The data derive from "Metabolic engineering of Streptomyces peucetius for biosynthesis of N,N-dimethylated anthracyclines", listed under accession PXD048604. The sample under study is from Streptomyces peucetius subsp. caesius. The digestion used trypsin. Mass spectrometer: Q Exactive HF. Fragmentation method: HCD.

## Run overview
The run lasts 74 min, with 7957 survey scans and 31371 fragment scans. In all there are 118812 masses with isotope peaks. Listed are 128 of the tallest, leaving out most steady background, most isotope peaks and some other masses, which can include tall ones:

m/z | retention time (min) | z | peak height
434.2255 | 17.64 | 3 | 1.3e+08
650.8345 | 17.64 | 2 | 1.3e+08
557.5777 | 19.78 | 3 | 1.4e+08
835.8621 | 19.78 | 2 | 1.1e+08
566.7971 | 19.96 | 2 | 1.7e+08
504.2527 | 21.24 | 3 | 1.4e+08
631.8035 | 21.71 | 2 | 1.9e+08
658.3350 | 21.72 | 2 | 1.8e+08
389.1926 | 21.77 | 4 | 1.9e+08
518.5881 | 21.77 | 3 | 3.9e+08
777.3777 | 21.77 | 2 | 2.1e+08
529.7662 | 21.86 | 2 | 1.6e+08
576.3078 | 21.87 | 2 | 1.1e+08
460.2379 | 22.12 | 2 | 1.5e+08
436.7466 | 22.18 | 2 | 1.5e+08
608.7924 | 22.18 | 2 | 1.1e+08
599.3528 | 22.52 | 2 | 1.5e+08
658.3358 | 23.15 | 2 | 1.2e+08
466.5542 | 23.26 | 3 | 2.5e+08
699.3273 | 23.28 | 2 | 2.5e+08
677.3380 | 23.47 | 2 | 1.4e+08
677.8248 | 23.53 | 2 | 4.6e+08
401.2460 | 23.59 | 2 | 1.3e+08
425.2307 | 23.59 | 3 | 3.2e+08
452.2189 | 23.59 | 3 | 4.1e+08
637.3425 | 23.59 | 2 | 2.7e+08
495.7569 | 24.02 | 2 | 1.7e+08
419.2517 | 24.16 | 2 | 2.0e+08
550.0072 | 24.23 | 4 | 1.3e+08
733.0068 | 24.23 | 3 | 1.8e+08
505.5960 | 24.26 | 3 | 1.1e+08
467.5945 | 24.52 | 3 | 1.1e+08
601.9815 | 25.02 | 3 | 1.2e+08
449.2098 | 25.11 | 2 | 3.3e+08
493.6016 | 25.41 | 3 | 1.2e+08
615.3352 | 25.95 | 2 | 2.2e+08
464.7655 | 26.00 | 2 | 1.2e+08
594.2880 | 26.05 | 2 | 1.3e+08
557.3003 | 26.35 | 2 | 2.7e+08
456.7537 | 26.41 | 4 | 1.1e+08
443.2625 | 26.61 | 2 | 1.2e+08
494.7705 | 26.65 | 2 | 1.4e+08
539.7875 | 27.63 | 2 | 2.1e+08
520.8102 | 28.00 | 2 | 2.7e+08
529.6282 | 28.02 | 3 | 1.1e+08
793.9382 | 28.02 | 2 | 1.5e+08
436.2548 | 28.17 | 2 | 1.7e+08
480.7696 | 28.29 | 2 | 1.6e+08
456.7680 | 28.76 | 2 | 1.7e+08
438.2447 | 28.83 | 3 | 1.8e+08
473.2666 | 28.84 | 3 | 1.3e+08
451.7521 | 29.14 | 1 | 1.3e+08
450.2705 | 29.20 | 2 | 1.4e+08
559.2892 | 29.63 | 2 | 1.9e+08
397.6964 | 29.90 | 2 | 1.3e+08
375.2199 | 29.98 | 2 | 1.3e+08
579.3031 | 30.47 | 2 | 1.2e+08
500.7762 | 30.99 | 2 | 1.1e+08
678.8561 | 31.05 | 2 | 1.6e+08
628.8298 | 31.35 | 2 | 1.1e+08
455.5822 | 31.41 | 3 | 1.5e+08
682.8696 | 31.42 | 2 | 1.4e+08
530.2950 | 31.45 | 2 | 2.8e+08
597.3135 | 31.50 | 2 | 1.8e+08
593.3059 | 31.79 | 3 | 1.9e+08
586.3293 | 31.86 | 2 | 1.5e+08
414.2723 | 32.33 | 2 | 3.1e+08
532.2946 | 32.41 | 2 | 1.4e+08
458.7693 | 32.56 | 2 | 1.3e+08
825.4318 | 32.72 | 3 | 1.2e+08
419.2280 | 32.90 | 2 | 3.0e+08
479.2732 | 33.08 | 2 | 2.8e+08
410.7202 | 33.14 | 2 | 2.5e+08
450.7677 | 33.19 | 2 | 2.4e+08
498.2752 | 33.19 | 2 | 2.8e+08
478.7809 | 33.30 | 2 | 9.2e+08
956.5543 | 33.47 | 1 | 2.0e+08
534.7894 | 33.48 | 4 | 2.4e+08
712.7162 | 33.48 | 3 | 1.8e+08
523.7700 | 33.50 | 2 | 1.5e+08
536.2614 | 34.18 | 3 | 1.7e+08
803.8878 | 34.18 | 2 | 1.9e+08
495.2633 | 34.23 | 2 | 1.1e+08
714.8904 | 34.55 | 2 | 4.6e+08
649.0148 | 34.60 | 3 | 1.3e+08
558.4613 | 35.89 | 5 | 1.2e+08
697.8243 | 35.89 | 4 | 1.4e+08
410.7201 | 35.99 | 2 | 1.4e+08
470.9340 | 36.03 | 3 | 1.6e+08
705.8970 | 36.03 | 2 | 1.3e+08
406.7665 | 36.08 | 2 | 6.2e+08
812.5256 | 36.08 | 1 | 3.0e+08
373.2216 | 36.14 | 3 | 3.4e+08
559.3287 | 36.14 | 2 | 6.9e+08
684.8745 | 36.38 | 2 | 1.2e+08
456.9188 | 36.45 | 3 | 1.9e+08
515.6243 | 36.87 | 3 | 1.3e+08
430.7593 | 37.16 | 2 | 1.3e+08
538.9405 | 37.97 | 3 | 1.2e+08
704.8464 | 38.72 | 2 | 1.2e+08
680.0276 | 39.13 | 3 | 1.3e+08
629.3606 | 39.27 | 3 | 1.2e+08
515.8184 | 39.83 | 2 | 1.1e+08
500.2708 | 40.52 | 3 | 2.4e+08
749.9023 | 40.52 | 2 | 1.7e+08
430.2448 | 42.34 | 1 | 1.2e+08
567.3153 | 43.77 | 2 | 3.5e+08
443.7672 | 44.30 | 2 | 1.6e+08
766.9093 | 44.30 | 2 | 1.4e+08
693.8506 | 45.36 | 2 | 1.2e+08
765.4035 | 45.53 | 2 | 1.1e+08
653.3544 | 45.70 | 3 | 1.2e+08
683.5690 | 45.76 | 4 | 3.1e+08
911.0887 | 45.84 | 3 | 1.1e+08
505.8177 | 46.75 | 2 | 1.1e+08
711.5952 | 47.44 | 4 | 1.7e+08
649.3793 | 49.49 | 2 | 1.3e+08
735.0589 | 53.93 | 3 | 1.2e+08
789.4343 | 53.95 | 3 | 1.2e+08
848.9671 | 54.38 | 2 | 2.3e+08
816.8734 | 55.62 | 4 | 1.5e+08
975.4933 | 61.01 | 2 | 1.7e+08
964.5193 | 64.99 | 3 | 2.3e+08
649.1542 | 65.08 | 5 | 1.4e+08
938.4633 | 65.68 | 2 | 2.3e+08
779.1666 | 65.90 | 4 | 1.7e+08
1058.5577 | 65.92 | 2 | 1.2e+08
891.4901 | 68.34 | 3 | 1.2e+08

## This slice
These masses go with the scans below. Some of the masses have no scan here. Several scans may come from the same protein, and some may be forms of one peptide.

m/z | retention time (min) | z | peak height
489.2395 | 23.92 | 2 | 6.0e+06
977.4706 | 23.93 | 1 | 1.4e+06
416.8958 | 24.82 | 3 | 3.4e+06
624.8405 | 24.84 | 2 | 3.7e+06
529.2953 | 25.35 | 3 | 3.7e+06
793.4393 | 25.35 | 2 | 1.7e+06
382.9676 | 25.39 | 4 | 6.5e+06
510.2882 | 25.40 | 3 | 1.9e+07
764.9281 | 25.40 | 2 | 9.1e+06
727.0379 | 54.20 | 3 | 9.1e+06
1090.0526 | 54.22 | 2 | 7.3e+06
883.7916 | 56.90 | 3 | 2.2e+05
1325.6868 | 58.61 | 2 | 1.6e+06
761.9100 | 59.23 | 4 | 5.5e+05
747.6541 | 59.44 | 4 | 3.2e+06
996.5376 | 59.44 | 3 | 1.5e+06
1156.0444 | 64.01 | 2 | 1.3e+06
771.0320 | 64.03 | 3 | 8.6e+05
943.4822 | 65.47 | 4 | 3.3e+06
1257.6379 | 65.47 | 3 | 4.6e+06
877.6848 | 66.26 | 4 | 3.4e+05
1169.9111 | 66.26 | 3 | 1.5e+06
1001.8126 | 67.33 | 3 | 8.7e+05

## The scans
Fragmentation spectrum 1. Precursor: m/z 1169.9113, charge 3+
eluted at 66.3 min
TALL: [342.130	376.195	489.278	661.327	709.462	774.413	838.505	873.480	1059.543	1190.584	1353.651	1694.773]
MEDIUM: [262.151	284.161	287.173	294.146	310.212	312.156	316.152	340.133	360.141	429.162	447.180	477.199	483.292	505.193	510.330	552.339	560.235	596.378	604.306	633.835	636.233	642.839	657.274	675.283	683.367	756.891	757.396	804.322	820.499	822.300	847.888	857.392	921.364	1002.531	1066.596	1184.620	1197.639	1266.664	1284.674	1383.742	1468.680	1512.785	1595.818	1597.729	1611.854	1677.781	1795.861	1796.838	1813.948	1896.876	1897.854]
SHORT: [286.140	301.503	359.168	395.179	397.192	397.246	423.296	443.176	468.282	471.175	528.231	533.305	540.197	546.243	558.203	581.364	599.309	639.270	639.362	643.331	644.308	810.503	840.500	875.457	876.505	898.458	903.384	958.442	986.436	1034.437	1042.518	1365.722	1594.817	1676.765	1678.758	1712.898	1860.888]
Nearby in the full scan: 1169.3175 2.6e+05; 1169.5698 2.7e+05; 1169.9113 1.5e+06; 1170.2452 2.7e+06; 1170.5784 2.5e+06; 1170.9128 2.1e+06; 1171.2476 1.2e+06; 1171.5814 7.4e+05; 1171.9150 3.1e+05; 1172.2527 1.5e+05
Assignments: 1694.773 is y15; 661.327 is y6; 774.413 is y7; 1059.543 is y10; 838.505 is b8; 489.278 is y4; 709.462 is b7; 1190.584 is y11; 873.480 is y8; 342.130 is int PED; 1353.651 is y12; 376.195 is y3; 596.378 is b6; 1512.785 is b14; 675.283 is int PMMSVE; 1896.876 is y17; 1066.596 is b10; 505.193 is int PEDY; 1197.639 is b11; 1266.664 is b12-H2O; 1611.854 is b15; 604.306 is y5; 1468.680 is y13; 1383.742 is b13; 1284.674 is b12; 1002.531 is y9; 1813.948 is b17; 633.835 is b12-H2O 2+; 483.292 is b5; 847.888 is y15 2+; 310.212 is int PVL; 294.146 is y5-NH3 2+; 552.339 is int PVLLE; 316.152 is int SVE; 757.396 is b14 2+ isotope; 262.151 is y2; 360.141 is int PMM; 683.367 is b13-H2O 2+; 284.161 is int SPV; 287.173 is b3; 1595.818 is b15-NH3 isotope; 1677.781 is y15-H2O isotope; 642.839 is b12 2+; 636.233 is int PEDYM; 756.891 is b14 2+; 820.499 is b8-H2O; 1597.729 is y14; 1594.817 is b15-NH3; 359.168 is y3-NH3; 423.296 is int PVLL; 1712.898 is b16; 397.246 is int SPVL; 443.176 is int TPED; 1676.765 is y15-H2O; 468.282 is b9 2+; 286.140 is int GEV; 1042.518 is y10-NH3; 546.243 is int PMMSV; 1365.722 is b13-H2O
Possible sequences: {"KASPVLLEPMMSVEVTTPEDYMGEVIGDINSR": 0.99}

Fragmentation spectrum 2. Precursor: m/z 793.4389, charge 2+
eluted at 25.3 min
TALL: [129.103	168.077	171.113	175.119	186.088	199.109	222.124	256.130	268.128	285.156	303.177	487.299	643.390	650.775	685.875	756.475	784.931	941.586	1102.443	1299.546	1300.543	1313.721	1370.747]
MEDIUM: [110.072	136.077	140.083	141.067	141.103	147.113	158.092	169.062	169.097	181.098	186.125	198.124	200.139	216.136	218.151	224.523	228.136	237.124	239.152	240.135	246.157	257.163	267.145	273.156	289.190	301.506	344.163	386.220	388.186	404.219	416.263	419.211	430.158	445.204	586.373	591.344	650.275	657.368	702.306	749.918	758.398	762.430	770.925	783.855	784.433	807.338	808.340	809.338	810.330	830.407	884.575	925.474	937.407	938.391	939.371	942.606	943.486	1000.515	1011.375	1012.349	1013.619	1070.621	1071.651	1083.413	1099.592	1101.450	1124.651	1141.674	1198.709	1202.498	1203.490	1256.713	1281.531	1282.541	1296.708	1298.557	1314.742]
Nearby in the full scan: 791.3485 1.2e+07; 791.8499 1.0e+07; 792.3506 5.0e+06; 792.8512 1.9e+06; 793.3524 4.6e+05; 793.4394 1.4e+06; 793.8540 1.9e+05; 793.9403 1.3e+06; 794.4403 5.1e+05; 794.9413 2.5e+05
Assignments: 643.390 is y6; 756.475 is y7; 175.119 is y1; 487.299 is y4; 1313.721 is y11; 784.931 is parent-NH3 2+; 685.875 is y12 2+; 199.109 is b2-NH3; 1370.747 is y12; 256.130 is b3-NH3; 303.177 is y2; 158.092 is y1-NH3; 943.486 is b8; 657.368 is y11 2+; 884.575 is y8; 749.918 is y13 2+; 445.204 is b4; 416.263 is y3; 830.407 is b7; 216.136 is b2; 784.433 is parent-H2O 2+; 1013.619 is y9; 1141.674 is y10; 586.373 is y5; 228.136 is int GVA; 702.306 is b6; 925.474 is b8-H2O; 1099.592 is b10; 1124.651 is y10-NH3; 1296.708 is y11-NH3; 1000.515 is b9; 273.156 is b3; 198.124 is b2-H2O; 430.158 is int D[Carbamidomethyl]QE
Possible sequences: {"SKGD[Carbamidomethyl]QEKLGVAIQR": 0.70}

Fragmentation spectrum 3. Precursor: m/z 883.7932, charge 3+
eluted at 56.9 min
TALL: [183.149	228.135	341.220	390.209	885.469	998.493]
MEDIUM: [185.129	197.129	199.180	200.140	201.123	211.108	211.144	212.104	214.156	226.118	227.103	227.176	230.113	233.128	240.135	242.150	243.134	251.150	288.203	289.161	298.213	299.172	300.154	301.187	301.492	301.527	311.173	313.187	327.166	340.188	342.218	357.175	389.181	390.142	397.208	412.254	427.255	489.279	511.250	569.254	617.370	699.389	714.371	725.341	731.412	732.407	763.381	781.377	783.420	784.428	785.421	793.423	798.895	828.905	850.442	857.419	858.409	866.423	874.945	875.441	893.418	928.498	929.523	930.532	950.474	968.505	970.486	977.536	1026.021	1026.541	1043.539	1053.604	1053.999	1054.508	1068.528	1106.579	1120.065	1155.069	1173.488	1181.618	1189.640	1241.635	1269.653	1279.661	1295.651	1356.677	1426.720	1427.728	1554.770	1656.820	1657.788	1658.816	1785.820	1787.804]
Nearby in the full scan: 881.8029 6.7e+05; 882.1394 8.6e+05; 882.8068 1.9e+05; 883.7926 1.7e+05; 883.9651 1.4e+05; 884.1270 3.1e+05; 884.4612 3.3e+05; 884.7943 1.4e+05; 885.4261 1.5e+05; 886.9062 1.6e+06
Assignments: 228.135 is b2; 998.493 is y19 2+; 390.209 is y4; 341.220 is b3; 211.108 is b2-NH3; 489.279 is y5; 1656.820 is y16; 412.254 is b4; 731.412 is y7; 1427.728 is y13; 977.536 is y9; 1054.508 is y20-NH3 2+; 340.188 is int IEP; 1106.579 is y10; 1356.677 is y12; 289.161 is y3; 1785.820 is y17; 298.213 is int IAI; 714.371 is y13 2+; 1269.653 is y11; 569.254 is int PIEGGD; 893.418 is y17 2+; 313.187 is int QIA; 763.381 is y14-NH3 2+; 828.905 is y16 2+; 357.175 is int IEGG; 200.140 is a2; 397.208 is int PIEG; 1053.999 is y20-H2O 2+; 427.255 is int IAIE; 300.154 is int IEG; 1155.069 is y22 2+; 617.370 is y6
Possible sequences: {"VQIAIEPIEGGDASYEFVNKVTGGR": 0.99}

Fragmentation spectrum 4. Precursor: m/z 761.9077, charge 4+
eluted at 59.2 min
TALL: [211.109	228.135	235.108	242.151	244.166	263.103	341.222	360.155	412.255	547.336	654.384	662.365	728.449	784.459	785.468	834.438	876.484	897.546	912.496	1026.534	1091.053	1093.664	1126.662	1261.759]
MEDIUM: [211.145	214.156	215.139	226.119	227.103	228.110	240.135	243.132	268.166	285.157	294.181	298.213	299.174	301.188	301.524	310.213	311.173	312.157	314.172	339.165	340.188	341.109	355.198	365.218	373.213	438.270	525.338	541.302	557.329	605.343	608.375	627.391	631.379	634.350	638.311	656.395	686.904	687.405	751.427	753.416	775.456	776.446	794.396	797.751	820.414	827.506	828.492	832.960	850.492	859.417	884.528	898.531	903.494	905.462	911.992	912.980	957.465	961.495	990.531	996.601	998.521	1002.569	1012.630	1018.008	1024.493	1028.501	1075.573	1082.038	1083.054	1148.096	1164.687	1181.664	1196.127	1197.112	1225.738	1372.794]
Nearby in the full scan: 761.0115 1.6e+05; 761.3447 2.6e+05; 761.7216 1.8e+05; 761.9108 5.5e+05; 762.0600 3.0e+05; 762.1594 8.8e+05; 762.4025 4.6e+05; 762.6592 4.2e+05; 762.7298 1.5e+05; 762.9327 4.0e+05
Against scan 3, this peptide measures about 395.24 Da heavier. Recurring here: scan 3's b2, b3 and b4. Shifted by that mass, divided by the ion's charge: that scan's y6 to 1012.630 (y9 here), y7 to 1126.662 (y10 here), y9 to 1372.794 (y12 here), y13 2+ to 911.992 (y16 2+ here), y16 2+ to 1026.534 (y19 2+ here).
Assignments: 228.135 is b2; 244.166 is y2; 654.384 is b6; 1026.534 is y19 2+; 412.255 is b4; 341.222 is b3; 1091.053 is y20 2+; 728.449 is y7; 211.109 is b2-NH3; 1126.662 is y10; 912.496 is y16 2+ isotope; 876.484 is y15 2+; 340.188 is int IEP; 1196.127 is y22 2+; 627.391 is y6; 751.427 is b7; 832.960 is y14 2+; 827.506 is y8; 525.338 is b5; 687.405 is y12 2+ isotope; 314.172 is int AIE; 911.992 is y16 2+; 1225.738 is y11; 298.213 is int IAI; 1372.794 is y12; 686.904 is y12 2+; 797.751 is y22 3+; 1012.630 is y9; 1082.038 is y20-H2O 2+; 903.494 is y16-NH3 2+; 1018.008 is y19-NH3 2+
Possible sequences: {"VQIAIEPIEGGDASYEFVNK[Carbamidomethyl]VTGGRIPK": 0.70}

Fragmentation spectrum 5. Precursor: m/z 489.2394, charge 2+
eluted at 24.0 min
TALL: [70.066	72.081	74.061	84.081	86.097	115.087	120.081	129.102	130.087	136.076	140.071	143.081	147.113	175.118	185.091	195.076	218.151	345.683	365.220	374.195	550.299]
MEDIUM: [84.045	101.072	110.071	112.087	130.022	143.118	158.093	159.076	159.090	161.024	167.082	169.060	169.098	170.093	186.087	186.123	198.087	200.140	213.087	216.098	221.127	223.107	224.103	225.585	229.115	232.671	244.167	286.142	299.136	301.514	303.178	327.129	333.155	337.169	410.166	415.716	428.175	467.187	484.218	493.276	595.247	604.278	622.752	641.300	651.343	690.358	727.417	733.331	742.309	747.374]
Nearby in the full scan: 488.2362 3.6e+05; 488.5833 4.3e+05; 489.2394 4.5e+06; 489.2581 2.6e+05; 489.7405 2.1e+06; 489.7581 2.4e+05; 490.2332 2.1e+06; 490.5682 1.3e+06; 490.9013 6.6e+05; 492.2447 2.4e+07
Assignments: 129.102 is y1-H2O; 147.113 is y1; 550.299 is y5; 84.081 is Imm-K-NH3; 218.151 is y2; 195.076 is b2-H2O; 120.081 is Imm-F; 365.220 is y3; 130.087 is y1-NH3; 345.683 is y7-H2O 2+; 374.195 is y8-H2O 2+; 74.061 is Imm-T; 185.091 is a2; 410.166 is b5-H2O; 198.087 is int TGG-H2O; 186.087 is int GQ; 747.374 is y8-H2O; 159.076 is int TG; 84.045 is a1; 327.129 is b4; 213.087 is b2; 595.247 is b7-H2O; 101.072 is Imm-Q; 428.175 is b5; 651.343 is y6; 742.309 is b8-H2O; 200.140 is y2-H2O; 299.136 is a4; 493.276 is y4; 333.155 is int GQF; 690.358 is y7-H2O; 216.098 is int TGG; 467.187 is b6-H2O; 158.093 is int GQ-CO
Possible sequences: {"[Gln->pyro-Glu]-QTGGTGQFAK": 0.99}

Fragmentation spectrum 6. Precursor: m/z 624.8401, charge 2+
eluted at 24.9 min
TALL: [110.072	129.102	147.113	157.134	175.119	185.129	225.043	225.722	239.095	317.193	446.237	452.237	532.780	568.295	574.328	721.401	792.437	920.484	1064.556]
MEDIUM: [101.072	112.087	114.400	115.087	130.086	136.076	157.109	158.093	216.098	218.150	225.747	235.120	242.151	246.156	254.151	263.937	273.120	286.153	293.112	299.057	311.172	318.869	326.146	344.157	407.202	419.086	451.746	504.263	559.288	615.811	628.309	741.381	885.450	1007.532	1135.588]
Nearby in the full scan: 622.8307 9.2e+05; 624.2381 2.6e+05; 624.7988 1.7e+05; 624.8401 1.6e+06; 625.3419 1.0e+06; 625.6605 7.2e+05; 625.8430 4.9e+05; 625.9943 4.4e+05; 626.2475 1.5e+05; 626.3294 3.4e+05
Assignments: 568.295 is y11 2+; 792.437 is y7; 175.119 is y1; 532.780 is y10 2+; 1064.556 is y10; 721.401 is y6; 157.134 is a2; 185.129 is b2; 574.328 is y5; 317.193 is y3; 446.237 is y4; 920.484 is y8; 452.237 is y8-NH3 2+; 1135.588 is y11; 112.087 is Imm-R-NH3; 158.093 is y1-NH3; 246.156 is y2; 216.098 is int SQ; 1007.532 is y9; 273.120 is int GSQ; 242.151 is b3; 344.157 is int AGSQ; 311.172 is b4-H2O; 101.072 is Imm-Q; 559.288 is y11-H2O 2+; 504.263 is y9 2+; 157.109 is y1-H2O; 451.746 is y8-H2O 2+
Possible sequences: {"IAGSQAFKEAAR": 0.99}

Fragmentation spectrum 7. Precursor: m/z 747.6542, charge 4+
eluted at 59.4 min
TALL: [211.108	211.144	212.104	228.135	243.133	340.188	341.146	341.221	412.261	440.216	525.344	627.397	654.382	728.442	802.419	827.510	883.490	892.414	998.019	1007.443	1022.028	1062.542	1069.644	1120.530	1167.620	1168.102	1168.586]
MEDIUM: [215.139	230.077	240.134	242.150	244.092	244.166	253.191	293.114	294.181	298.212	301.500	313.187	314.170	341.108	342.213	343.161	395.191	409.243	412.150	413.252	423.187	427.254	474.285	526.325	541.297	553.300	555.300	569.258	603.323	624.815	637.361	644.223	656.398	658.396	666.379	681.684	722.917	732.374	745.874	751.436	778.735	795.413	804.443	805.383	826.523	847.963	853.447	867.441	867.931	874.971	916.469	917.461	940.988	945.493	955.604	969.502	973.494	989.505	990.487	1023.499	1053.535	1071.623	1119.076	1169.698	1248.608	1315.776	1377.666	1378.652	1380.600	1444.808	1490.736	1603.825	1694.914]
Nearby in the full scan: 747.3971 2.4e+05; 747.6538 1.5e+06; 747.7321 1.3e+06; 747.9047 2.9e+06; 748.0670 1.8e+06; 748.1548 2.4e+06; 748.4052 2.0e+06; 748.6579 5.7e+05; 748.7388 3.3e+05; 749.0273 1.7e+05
Against scan 3, this peptide measures about 338.23 Da heavier. Shared peaks include scan 3's b2, b3 and b4. Shifted by that mass: scan 3's y3 to 627.397 (y6 here), y4 to 728.442 (y7 here), y5 to 827.510 (y8 here), y6 to 955.604 (y9 here), y7 to 1069.644 (y10 here).
Assignments: 228.135 is b2; 998.019 is y19 2+; 1062.542 is y20 2+; 728.442 is y7; 654.382 is b6; 827.510 is y8; 412.261 is b4; 211.108 is b2-NH3; 341.221 is b3; 1069.644 is y10; 340.188 is int IEP; 243.133 is int IE; 1167.620 is y22 2+; 883.490 is y16 2+; 211.144 is int PI; 627.397 is y6; 525.344 is b5; 847.963 is y15 2+; 244.166 is y2; 298.212 is int IAI; 804.443 is y14 2+; 778.735 is y22 3+; 969.502 is y18 2+; 955.604 is y9; 1315.776 is y12; 1053.535 is y20-H2O 2+; 1444.808 is y13; 722.917 is y13 2+; 215.139 is int IE-CO; 314.170 is int AIE; 313.187 is int QIA; 427.254 is int IAIE; 244.092 is int EGG; 989.505 is y19-NH3 2+; 751.436 is b7; 940.988 is y17 2+; 1119.076 is y21 2+; 342.213 is int VNK; 242.150 is int QI; 569.258 is int PIEGGD; 230.077 is int GGD; 658.396 is y12 2+; 526.325 is y10-H2O 2+; 874.971 is y16-NH3 2+; 293.114 is int YE; 637.361 is b6-NH3; 1694.914 is y15
Possible sequences: {"VQIAIEPIEGGDASYEFVNKVTGGRIPK": 0.99}

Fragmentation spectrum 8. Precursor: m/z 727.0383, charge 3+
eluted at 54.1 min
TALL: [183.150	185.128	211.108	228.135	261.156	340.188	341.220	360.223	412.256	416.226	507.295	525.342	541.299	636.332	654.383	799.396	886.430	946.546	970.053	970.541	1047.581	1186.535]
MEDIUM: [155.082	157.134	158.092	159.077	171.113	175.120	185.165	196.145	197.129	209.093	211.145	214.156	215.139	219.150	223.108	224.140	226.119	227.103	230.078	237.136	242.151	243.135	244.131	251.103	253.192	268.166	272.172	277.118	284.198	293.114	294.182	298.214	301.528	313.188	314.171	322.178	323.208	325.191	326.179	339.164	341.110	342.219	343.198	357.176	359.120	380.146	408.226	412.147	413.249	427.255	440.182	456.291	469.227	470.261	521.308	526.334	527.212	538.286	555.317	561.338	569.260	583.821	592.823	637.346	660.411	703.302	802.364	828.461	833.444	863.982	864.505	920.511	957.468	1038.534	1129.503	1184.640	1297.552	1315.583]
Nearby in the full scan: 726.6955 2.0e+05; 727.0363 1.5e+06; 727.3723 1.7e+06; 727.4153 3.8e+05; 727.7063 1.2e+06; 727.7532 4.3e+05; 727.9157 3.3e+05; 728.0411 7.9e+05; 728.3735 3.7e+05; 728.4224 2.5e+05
Compared with scan 3, this peptide measures about 470.26 Da lighter. Recurring here: scan 3's b2, b3 and b4. Shifted by that mass: that scan's y11 to 799.396 (y6 here), y12 to 886.430 (y7 here), y13 to 957.468 (y8 here), y16 to 1186.535 (y11 here), y17 to 1315.583 (y12 here).
Assignments: 228.135 is b2; 261.156 is y2; 412.256 is b4; 654.383 is b6; 341.220 is b3; 507.295 is y4; 886.430 is y7; 1186.535 is y11; 340.188 is int IEP; 636.332 is y5; 360.223 is y3; 525.342 is b5; 211.108 is b2-NH3; 799.396 is y6; 1315.583 is y12; 957.468 is y8; 244.131 is y2-NH3; 313.188 is int QIA; 298.214 is int IAI; 637.346 is b6-NH3; 314.171 is int AIE; 440.182 is int YEF; 427.255 is int IAIE; 230.078 is int GGD; 380.146 is int SYE; 1297.552 is y12-H2O; 569.260 is int PIEGGD; 343.198 is y3-NH3; 357.176 is int IEGG; 527.212 is int SYEF; 323.208 is b3-H2O; 469.227 is int EPIE; 322.178 is int IEP-H2O; 864.505 is b8; 359.120 is int EGGD; 1129.503 is y10
Possible sequences: {"VQIAIEPIEGGDASYEFVNK": 0.99}

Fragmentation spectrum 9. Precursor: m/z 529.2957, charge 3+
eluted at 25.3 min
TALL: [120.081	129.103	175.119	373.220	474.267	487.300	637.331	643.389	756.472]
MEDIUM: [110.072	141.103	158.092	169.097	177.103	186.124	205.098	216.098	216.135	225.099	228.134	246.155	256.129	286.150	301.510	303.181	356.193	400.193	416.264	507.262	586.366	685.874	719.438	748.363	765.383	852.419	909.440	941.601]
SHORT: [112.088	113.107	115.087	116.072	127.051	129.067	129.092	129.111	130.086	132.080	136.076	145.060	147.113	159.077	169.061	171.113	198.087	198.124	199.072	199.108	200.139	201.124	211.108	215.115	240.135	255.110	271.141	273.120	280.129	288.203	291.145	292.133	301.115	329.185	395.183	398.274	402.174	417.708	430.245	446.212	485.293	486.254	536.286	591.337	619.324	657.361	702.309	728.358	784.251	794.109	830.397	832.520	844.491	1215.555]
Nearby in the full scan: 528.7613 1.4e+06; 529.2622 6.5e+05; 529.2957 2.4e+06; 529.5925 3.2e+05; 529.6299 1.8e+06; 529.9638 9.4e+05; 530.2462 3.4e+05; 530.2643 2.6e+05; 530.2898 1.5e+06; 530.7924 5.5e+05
Assignments: 643.389 is y6; 756.472 is y7; 175.119 is y1; 487.300 is y4; 685.874 is y12 2+; 256.129 is b3-NH3; 416.264 is y3; 586.366 is y5; 228.134 is int GVA; 286.150 is y2-NH3; 216.135 is b2; 158.092 is y1-NH3; 941.601 is y8; 303.181 is y2; 199.108 is b2-NH3; 657.361 is y11 2+; 198.124 is b2-H2O; 591.337 is y10-NH3 2+; 301.115 is int GDQ; 830.397 is b7; 112.088 is Imm-R-NH3
Possible sequences: {"SKGDQEK[Carbamidomethyl]LGVAIQR": 0.25, "SKGDQE[Carbamidomethyl]KLGVAIQR": 0.25, "SKGD[Carbamidomethyl]QEKLGVAIQR": 0.20}
Positional isomers that this scan does not fully resolve.

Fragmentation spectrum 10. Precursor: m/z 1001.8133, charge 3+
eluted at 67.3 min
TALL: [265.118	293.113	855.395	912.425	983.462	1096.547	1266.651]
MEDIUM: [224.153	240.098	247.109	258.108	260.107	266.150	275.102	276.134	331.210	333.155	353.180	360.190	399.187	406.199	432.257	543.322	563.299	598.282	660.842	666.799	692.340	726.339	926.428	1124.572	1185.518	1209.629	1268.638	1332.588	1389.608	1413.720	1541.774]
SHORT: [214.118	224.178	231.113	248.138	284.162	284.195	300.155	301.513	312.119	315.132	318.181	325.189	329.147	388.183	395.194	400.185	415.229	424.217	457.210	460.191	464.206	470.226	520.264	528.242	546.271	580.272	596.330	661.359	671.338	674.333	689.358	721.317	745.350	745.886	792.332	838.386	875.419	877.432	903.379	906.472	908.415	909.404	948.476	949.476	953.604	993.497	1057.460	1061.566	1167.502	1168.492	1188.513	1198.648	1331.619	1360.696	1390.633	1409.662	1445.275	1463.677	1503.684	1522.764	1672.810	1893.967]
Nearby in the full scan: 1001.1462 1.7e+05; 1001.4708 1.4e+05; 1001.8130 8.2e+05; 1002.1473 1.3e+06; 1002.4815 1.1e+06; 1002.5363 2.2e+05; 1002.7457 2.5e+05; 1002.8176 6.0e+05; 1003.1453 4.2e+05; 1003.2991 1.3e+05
Assignments: 912.425 is y8; 983.462 is y9; 293.113 is b2; 1096.547 is y10; 265.118 is a2; 1266.651 is y12; 855.395 is y7; 563.299 is y5; 406.199 is b3; 399.187 is int PSVD; 1413.720 is y13; 331.210 is y3; 258.108 is int QE; 692.340 is y6; 275.102 is b2-H2O; 260.107 is int MQ; 266.150 is int PSV-H2O; 240.098 is int QE-H2O; 1209.629 is y11; 432.257 is y4; 276.134 is int QF; 333.155 is int QFG; 1541.774 is y14; 671.338 is b6-H2O; 388.183 is b3-H2O; 689.358 is b6; 1331.619 is b13; 470.226 is int PSVDA; 318.181 is int FGI; 329.147 is int AQE; 674.333 is y6-H2O; 661.359 is a6; 284.162 is int PSV; 1672.810 is y15; 248.138 is int QF-CO; 415.229 is y4-NH3; 875.419 is b8; 838.386 is y7-NH3; 284.195 is int GIL; 546.271 is y5-NH3; 400.185 is int AQEA; 315.132 is int DAGA
Possible sequences: {"EYIPSVDAGAQEAMQFGILAGYEMTGVR": 0.99}

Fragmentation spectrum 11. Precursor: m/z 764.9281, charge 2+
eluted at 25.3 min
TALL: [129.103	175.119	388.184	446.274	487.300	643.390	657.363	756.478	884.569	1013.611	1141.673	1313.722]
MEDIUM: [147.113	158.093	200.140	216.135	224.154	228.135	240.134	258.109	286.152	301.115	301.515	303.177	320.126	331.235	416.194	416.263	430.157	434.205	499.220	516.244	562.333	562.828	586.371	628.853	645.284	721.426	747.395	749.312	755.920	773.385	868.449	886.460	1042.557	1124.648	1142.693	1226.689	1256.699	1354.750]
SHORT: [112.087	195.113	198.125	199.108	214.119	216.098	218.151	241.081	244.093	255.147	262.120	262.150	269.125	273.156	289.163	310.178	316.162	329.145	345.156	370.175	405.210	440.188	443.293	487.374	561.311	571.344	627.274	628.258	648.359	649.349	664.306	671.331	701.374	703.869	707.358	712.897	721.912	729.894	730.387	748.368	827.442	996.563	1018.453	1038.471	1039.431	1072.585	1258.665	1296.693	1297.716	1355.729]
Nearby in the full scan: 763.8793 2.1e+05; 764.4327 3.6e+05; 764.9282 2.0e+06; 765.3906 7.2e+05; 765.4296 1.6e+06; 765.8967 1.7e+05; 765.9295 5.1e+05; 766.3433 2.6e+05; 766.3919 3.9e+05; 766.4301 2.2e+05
Assignments: 643.390 is y6; 756.478 is y7; 657.363 is y12 2+; 884.569 is y8; 175.119 is y1; 487.300 is y4; 1013.611 is y9; 1313.722 is y12; 388.184 is b4; 1141.673 is y10; 216.135 is b2; 755.920 is parent-H2O 2+; 303.177 is y2; 886.460 is b8; 773.385 is b7; 645.284 is b6; 868.449 is b8-H2O; 416.263 is y3; 586.371 is y5; 430.157 is int GDQE; 286.152 is y2-NH3; 1042.557 is b10; 1124.648 is y10-NH3; 1256.699 is y11; 562.333 is y10-H2O 2+; 499.220 is b5-NH3; 228.135 is int GVA; 562.828 is y10-NH3 2+; 301.115 is int GDQ; 258.109 is int QE; 628.853 is y11 2+; 1226.689 is b12; 158.093 is y1-NH3; 1354.750 is b13; 516.244 is b5; 273.156 is b3; 198.125 is b2-H2O; 1296.693 is y12-NH3; 627.274 is b6-H2O; 255.147 is b3-H2O; 112.087 is Imm-R-NH3; 244.093 is int DQ; 648.359 is y12-H2O 2+; 199.108 is b2-NH3; 571.344 is y10 2+; 628.258 is b6-NH3; 216.098 is int DQ-CO; 370.175 is b4-H2O; 712.897 is y13-NH3 2+
Possible sequences: {"SKGDQEKLGVAIQR": 0.99}

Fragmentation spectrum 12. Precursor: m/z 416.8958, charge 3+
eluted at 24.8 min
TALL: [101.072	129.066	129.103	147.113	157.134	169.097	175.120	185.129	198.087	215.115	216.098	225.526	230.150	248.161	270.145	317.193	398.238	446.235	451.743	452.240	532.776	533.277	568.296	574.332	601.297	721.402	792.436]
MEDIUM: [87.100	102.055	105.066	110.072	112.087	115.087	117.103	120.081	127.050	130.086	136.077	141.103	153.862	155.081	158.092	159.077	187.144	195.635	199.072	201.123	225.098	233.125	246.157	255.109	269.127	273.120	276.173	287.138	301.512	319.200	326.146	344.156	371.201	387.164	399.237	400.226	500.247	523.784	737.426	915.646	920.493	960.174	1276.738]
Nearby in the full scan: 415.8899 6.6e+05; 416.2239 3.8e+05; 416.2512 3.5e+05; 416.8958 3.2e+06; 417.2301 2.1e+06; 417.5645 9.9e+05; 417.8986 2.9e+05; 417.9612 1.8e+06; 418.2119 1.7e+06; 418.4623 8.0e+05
The same neutral mass as scan 6, in a different charge state and at about the same time. Recurring here: that scan's y3, y4, y5, y6, y7, y8, y10 2+ and y11 2+.
Assignments: 175.120 is y1; 792.436 is y7; 721.402 is y6; 101.072 is Imm-Q; 157.134 is a2; 574.332 is y5; 446.235 is y4; 568.296 is y11 2+; 317.193 is y3; 452.240 is y8-NH3 2+; 129.066 is int AG; 533.277 is y10 2+ isotope; 185.129 is b2; 532.776 is y10 2+; 216.098 is int SQ; 198.087 is int SQ-H2O; 451.743 is y8-H2O 2+; 120.081 is Imm-F; 158.092 is y1-NH3; 287.138 is int SQA; 273.120 is int GSQ; 344.156 is int AGSQ; 255.109 is int GSQ-H2O; 112.087 is Imm-R-NH3; 102.055 is Imm-E; 246.157 is y2; 920.493 is y8; 276.173 is int FK
Possible sequences: {"IAGSQAFKEAAR": 0.99}

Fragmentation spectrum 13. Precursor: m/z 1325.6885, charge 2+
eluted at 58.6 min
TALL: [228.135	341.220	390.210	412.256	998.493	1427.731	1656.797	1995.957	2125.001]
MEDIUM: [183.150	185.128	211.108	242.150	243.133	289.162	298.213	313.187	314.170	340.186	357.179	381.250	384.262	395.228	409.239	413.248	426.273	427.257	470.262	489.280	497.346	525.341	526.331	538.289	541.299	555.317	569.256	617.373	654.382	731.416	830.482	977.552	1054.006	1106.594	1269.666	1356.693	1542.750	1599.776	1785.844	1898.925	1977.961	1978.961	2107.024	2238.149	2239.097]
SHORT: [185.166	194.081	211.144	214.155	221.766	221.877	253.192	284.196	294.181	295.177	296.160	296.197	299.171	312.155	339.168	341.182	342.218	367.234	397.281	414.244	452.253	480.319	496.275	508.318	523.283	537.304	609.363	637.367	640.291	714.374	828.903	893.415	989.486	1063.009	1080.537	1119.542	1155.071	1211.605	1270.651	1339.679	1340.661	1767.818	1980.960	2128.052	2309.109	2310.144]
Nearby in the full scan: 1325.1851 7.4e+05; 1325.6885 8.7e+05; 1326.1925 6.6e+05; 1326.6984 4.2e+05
Assignments: 1995.957 is y19; 228.135 is b2; 412.256 is b4; 341.220 is b3; 1656.797 is y16; 1427.731 is y13; 2125.001 is y20; 998.493 is y19 2+; 390.210 is y4; 731.416 is y7; 1785.844 is y17; 489.280 is y5; 977.552 is y9; 185.128 is int IA; 313.187 is int QIA; 525.341 is b5; 314.170 is int AIE; 211.108 is b2-NH3; 1356.693 is y12; 298.213 is int IAI; 1106.594 is y10; 654.382 is b6; 1599.776 is y15; 243.133 is int IE; 2107.024 is y20-H2O; 830.482 is y8; 340.186 is int IEP; 617.373 is y6; 242.150 is int QI; 1269.666 is y11; 289.162 is y3; 183.150 is int PI-CO; 569.256 is int PIEGGD; 1978.961 is y19-NH3; 427.257 is int IAIE; 426.273 is int QIAI; 395.228 is b4-NH3; 1542.750 is y14; 1898.925 is y18; 1977.961 is y19-H2O; 1054.006 is y20-H2O 2+; 384.262 is a4; 497.346 is a5; 357.179 is int IEGG; 211.144 is int PI; 1155.071 is y22 2+; 1339.679 is y12-NH3; 714.374 is y13 2+; 828.903 is y16 2+; 893.415 is y17 2+; 296.160 is int AIE-H2O; 1211.605 is y23 2+; 1063.009 is y20 2+; 1767.818 is y17-H2O; 214.155 is int QI-CO; 1119.542 is y21 2+; 508.318 is b5-NH3; 989.486 is y19-H2O 2+
Possible sequences: {"VQIAIEPIEGGDASYEFVNKVTGGR as its M+1 isotope": 0.99}

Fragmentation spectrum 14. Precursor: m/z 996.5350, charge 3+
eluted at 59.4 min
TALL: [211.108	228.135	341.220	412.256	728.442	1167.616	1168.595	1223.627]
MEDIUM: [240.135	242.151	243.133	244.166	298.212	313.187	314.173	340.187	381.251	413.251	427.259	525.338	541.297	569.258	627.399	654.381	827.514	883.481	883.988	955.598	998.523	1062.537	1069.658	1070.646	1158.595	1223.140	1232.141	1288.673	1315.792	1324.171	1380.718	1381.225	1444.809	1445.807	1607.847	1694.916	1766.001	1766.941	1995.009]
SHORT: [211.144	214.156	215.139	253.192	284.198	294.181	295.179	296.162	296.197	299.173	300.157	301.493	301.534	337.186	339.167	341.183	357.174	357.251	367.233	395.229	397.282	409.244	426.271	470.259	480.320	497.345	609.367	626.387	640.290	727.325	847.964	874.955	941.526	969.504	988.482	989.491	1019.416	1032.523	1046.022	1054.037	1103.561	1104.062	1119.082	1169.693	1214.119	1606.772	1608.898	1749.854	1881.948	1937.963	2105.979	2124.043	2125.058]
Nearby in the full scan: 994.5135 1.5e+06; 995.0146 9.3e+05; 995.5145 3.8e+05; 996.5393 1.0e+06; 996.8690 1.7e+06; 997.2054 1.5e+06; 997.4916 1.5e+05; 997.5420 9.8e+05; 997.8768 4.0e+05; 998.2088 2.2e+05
Same neutral mass as scan 7, at another charge and at about the same time. Recurring here: that scan's y13, y15, y15 2+, y16 2+, y18 2+, y20 2+, y21 2+ and y22 2+.
Assignments: 228.135 is b2; 1167.616 is y22 2+; 341.220 is b3; 412.256 is b4; 728.442 is y7; 1223.627 is y23-NH3 2+; 211.108 is b2-NH3; 1069.658 is y10; 1232.141 is y23 2+; 1223.140 is y23-H2O 2+; 827.514 is y8; 627.399 is y6; 569.258 is int PIEGGD; 340.187 is int IEP; 1315.792 is y12; 313.187 is int QIA; 298.212 is int IAI; 1062.537 is y20 2+; 883.988 is y16 2+ isotope; 243.133 is int IE; 1288.673 is y24 2+; 1324.171 is y25 2+; 314.173 is int AIE; 955.598 is y9; 244.166 is y2; 883.481 is y16 2+; 242.151 is int QI; 1445.807 is y13 isotope; 1694.916 is y15; 1158.595 is y22-H2O 2+; 654.381 is b6; 1995.009 is y19; 427.259 is int IAIE; 1444.809 is y13; 525.338 is b5; 1380.718 is b14; 989.491 is y19-NH3 2+; 2125.058 is y20 isotope; 357.174 is int IEGG; 214.156 is int QI-CO; 211.144 is int PI; 847.964 is y15 2+; 497.345 is a5; 1119.082 is y21 2+; 426.271 is int QIAI; 395.229 is b4-NH3; 296.162 is int AIE-H2O; 215.139 is int IE-CO; 1054.037 is y20-NH3 2+; 969.504 is y18 2+; 2124.043 is y20; 300.157 is int IEG; 357.251 is y3; 626.387 is a6; 874.955 is y16-NH3 2+
Possible sequences: {"VQIAIEPIEGGDASYEFVNKVTGGRIPK": 0.99}

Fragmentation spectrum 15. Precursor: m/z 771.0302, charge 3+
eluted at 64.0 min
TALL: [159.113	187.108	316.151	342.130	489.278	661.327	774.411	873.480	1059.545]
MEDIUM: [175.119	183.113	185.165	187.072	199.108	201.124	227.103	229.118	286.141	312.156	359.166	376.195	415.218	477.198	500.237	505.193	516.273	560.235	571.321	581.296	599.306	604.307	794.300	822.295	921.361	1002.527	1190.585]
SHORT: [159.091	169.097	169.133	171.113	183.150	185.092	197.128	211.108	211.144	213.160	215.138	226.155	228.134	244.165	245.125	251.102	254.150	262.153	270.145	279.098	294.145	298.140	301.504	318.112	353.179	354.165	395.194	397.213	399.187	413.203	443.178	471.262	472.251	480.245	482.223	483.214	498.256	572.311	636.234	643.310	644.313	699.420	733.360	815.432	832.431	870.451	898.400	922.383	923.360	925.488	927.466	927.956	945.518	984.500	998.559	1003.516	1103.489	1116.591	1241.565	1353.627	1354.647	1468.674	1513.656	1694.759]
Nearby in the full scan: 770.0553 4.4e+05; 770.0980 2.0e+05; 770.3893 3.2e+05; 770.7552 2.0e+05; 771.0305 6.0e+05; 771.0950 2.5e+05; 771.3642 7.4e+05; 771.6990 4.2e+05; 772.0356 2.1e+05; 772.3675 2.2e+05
Against scan 1, this peptide measures about 1196.64 Da lighter. Shared peaks include that scan's y6, y7, y8, y9, y10, y11, y13 and y15. Shifted by that mass: scan 1's b14 to 316.151 (b3 here), b15 to 415.218 (b4 here).
Assignments: 661.327 is y6; 774.411 is y7; 489.278 is y4; 159.113 is a2; 316.151 is b3; 187.108 is b2; 1059.545 is y10; 342.130 is int PED; 873.480 is y8; 604.307 is y5; 505.193 is int PEDY; 201.124 is int VT; 175.119 is y1; 1190.585 is y11; 185.165 is int VI-CO; 599.306 is b6-H2O; 229.118 is int VE; 286.141 is int GEV; 415.218 is b4; 376.195 is y3; 227.103 is int PE; 183.113 is int VT-H2O; 187.072 is int GE; 199.108 is int TP; 359.166 is y3-NH3; 1002.527 is y9; 213.160 is int VI; 498.256 is b5-H2O; 262.153 is y2; 636.234 is int PEDYM; 1468.674 is y13; 294.145 is y5-NH3 2+; 298.140 is b3-H2O; 443.178 is int TPED; 318.112 is int MGE; 211.108 is int VE-H2O; 171.113 is int IG; 472.251 is y4-NH3; 245.125 is y2-NH3; 251.102 is int DY-CO; 228.134 is int IN; 279.098 is int DY; 1103.489 is b10-H2O; 169.097 is b2-H2O; 1694.759 is y15; 397.213 is b4-H2O
Possible sequences: {"SVEVTTPEDYMGEVIGDINSR": 0.99}

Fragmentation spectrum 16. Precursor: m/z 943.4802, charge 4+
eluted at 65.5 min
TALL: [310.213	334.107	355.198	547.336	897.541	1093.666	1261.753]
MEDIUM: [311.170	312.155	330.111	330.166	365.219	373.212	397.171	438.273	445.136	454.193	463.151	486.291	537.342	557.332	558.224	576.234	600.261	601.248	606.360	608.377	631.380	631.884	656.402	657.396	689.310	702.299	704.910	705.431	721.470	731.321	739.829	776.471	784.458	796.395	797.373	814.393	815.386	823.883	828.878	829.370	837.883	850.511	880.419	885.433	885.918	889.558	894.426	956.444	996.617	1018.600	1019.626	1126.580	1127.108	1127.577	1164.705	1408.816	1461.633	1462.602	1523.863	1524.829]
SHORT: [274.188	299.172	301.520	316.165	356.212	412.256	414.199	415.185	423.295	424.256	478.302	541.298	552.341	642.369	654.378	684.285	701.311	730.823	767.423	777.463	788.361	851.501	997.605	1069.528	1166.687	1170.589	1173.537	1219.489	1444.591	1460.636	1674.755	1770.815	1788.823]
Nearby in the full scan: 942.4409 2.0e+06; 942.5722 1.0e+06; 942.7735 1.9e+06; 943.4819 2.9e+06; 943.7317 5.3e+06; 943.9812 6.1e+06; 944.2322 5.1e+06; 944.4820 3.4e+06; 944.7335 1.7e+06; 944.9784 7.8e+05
Assignments: 1261.753 is y12; 1093.666 is y10; 547.336 is y10 2+; 897.541 is y8; 310.213 is int PVI; 355.198 is y3-H2O; 334.107 is int SMD; 557.332 is y5; 1164.705 is y11; 784.458 is y7; 656.402 is y6; 608.377 is int PVIQVA; 885.433 is b16-H2O 2+; 438.273 is int PVIQ; 1461.633 is b13-NH3; 537.342 is int PVIQV; 837.883 is b15 2+; 373.212 is y3; 463.151 is int ESMD; 894.426 is b16 2+; 739.829 is b13 2+; 1523.863 is y14; 312.155 is int LES-H2O; 814.393 is b8-H2O; 996.617 is y9; 829.370 is b15-NH3 2+; 815.386 is b8-NH3; 365.219 is int PAPV; 1408.816 is y13; 631.884 is y12 2+ isotope; 631.380 is y12 2+; 731.321 is b13-NH3 2+; 606.360 is int PAPVIQ; 330.166 is int LES; 311.170 is int NPV; 885.918 is b16-NH3 2+; 486.291 is y4; 601.248 is b6-NH3; 600.261 is b6-H2O; 702.299 is b7-NH3; 704.910 is y13 2+; 828.878 is b15-H2O 2+; 478.302 is int PAPVI; 1219.489 is b11-NH3; 701.311 is b7-H2O; 415.185 is b4-NH3; 552.341 is int PVILE; 1173.537 is b21-NH3 2+; 412.256 is int IQVA; 414.199 is b4-H2O; 767.423 is y7-NH3; 1674.755 is b15; 788.361 is b14 2+; 730.823 is b13-H2O 2+; 424.256 is int NPVI; 423.295 is int PVIL; 316.165 is int FPA; 299.172 is int QVA; 1460.636 is b13-H2O; 1770.815 is b16-NH3
Possible sequences: {"QTTTGETLC[Carbamidomethyl]DEKNPVILESMDFPAPVIQVAIEPK": 0.90}

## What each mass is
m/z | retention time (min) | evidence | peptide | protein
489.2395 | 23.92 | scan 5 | [Gln->pyro-Glu]-QTGGTGQFAK | fusA
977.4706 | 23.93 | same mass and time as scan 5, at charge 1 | [Gln->pyro-Glu]-QTGGTGQFAK | fusA
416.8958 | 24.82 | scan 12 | IAGSQAFKEAAR | fusA
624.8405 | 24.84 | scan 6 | IAGSQAFKEAAR | fusA
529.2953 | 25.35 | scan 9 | SKGDQEK[Carbamidomethyl]LGVAIQR (only a guess) | fusA, if the peptide is right
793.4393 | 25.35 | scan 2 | SKGD[Carbamidomethyl]QEKLGVAIQR (uncertain) | fusA, if the peptide is right
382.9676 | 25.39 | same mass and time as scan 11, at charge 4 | SKGDQEKLGVAIQR | fusA
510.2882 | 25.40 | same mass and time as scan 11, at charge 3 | SKGDQEKLGVAIQR | fusA
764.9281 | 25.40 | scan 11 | SKGDQEKLGVAIQR | fusA
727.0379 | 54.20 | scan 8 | VQIAIEPIEGGDASYEFVNK | fusA
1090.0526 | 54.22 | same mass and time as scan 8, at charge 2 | VQIAIEPIEGGDASYEFVNK | fusA
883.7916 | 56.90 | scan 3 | VQIAIEPIEGGDASYEFVNKVTGGR | fusA
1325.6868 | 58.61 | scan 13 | VQIAIEPIEGGDASYEFVNKVTGGR as its M+1 isotope | fusA
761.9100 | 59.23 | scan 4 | VQIAIEPIEGGDASYEFVNK[Carbamidomethyl]VTGGRIPK (uncertain) | fusA, if the peptide is right
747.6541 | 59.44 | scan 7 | VQIAIEPIEGGDASYEFVNKVTGGRIPK | fusA
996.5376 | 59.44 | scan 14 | VQIAIEPIEGGDASYEFVNKVTGGRIPK | fusA
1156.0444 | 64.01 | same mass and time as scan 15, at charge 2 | SVEVTTPEDYMGEVIGDINSR | fusA
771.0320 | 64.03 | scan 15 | SVEVTTPEDYMGEVIGDINSR | fusA
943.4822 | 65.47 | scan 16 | QTTTGETLC[Carbamidomethyl]DEKNPVILESMDFPAPVIQVAIEPK | fusA
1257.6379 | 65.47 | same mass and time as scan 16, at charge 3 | QTTTGETLC[Carbamidomethyl]DEKNPVILESMDFPAPVIQVAIEPK | fusA
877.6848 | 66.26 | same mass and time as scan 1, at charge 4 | KASPVLLEPMMSVEVTTPEDYMGEVIGDINSR | fusA
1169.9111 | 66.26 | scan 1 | KASPVLLEPMMSVEVTTPEDYMGEVIGDINSR | fusA
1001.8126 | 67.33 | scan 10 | EYIPSVDAGAQEAMQFGILAGYEMTGVR | fusA

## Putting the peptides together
- Scans 1, 3, 5, 6, 7, 8, 10, 11, 12, 13, 14, 15 and 16: 10 peptides of Elongation factor G (fusA, A0ABY6IAE1). These scans cover residues 395-442, 513-578 and 598-641 of its 708 residues. Scans 2, 4 and 9 may belong here too.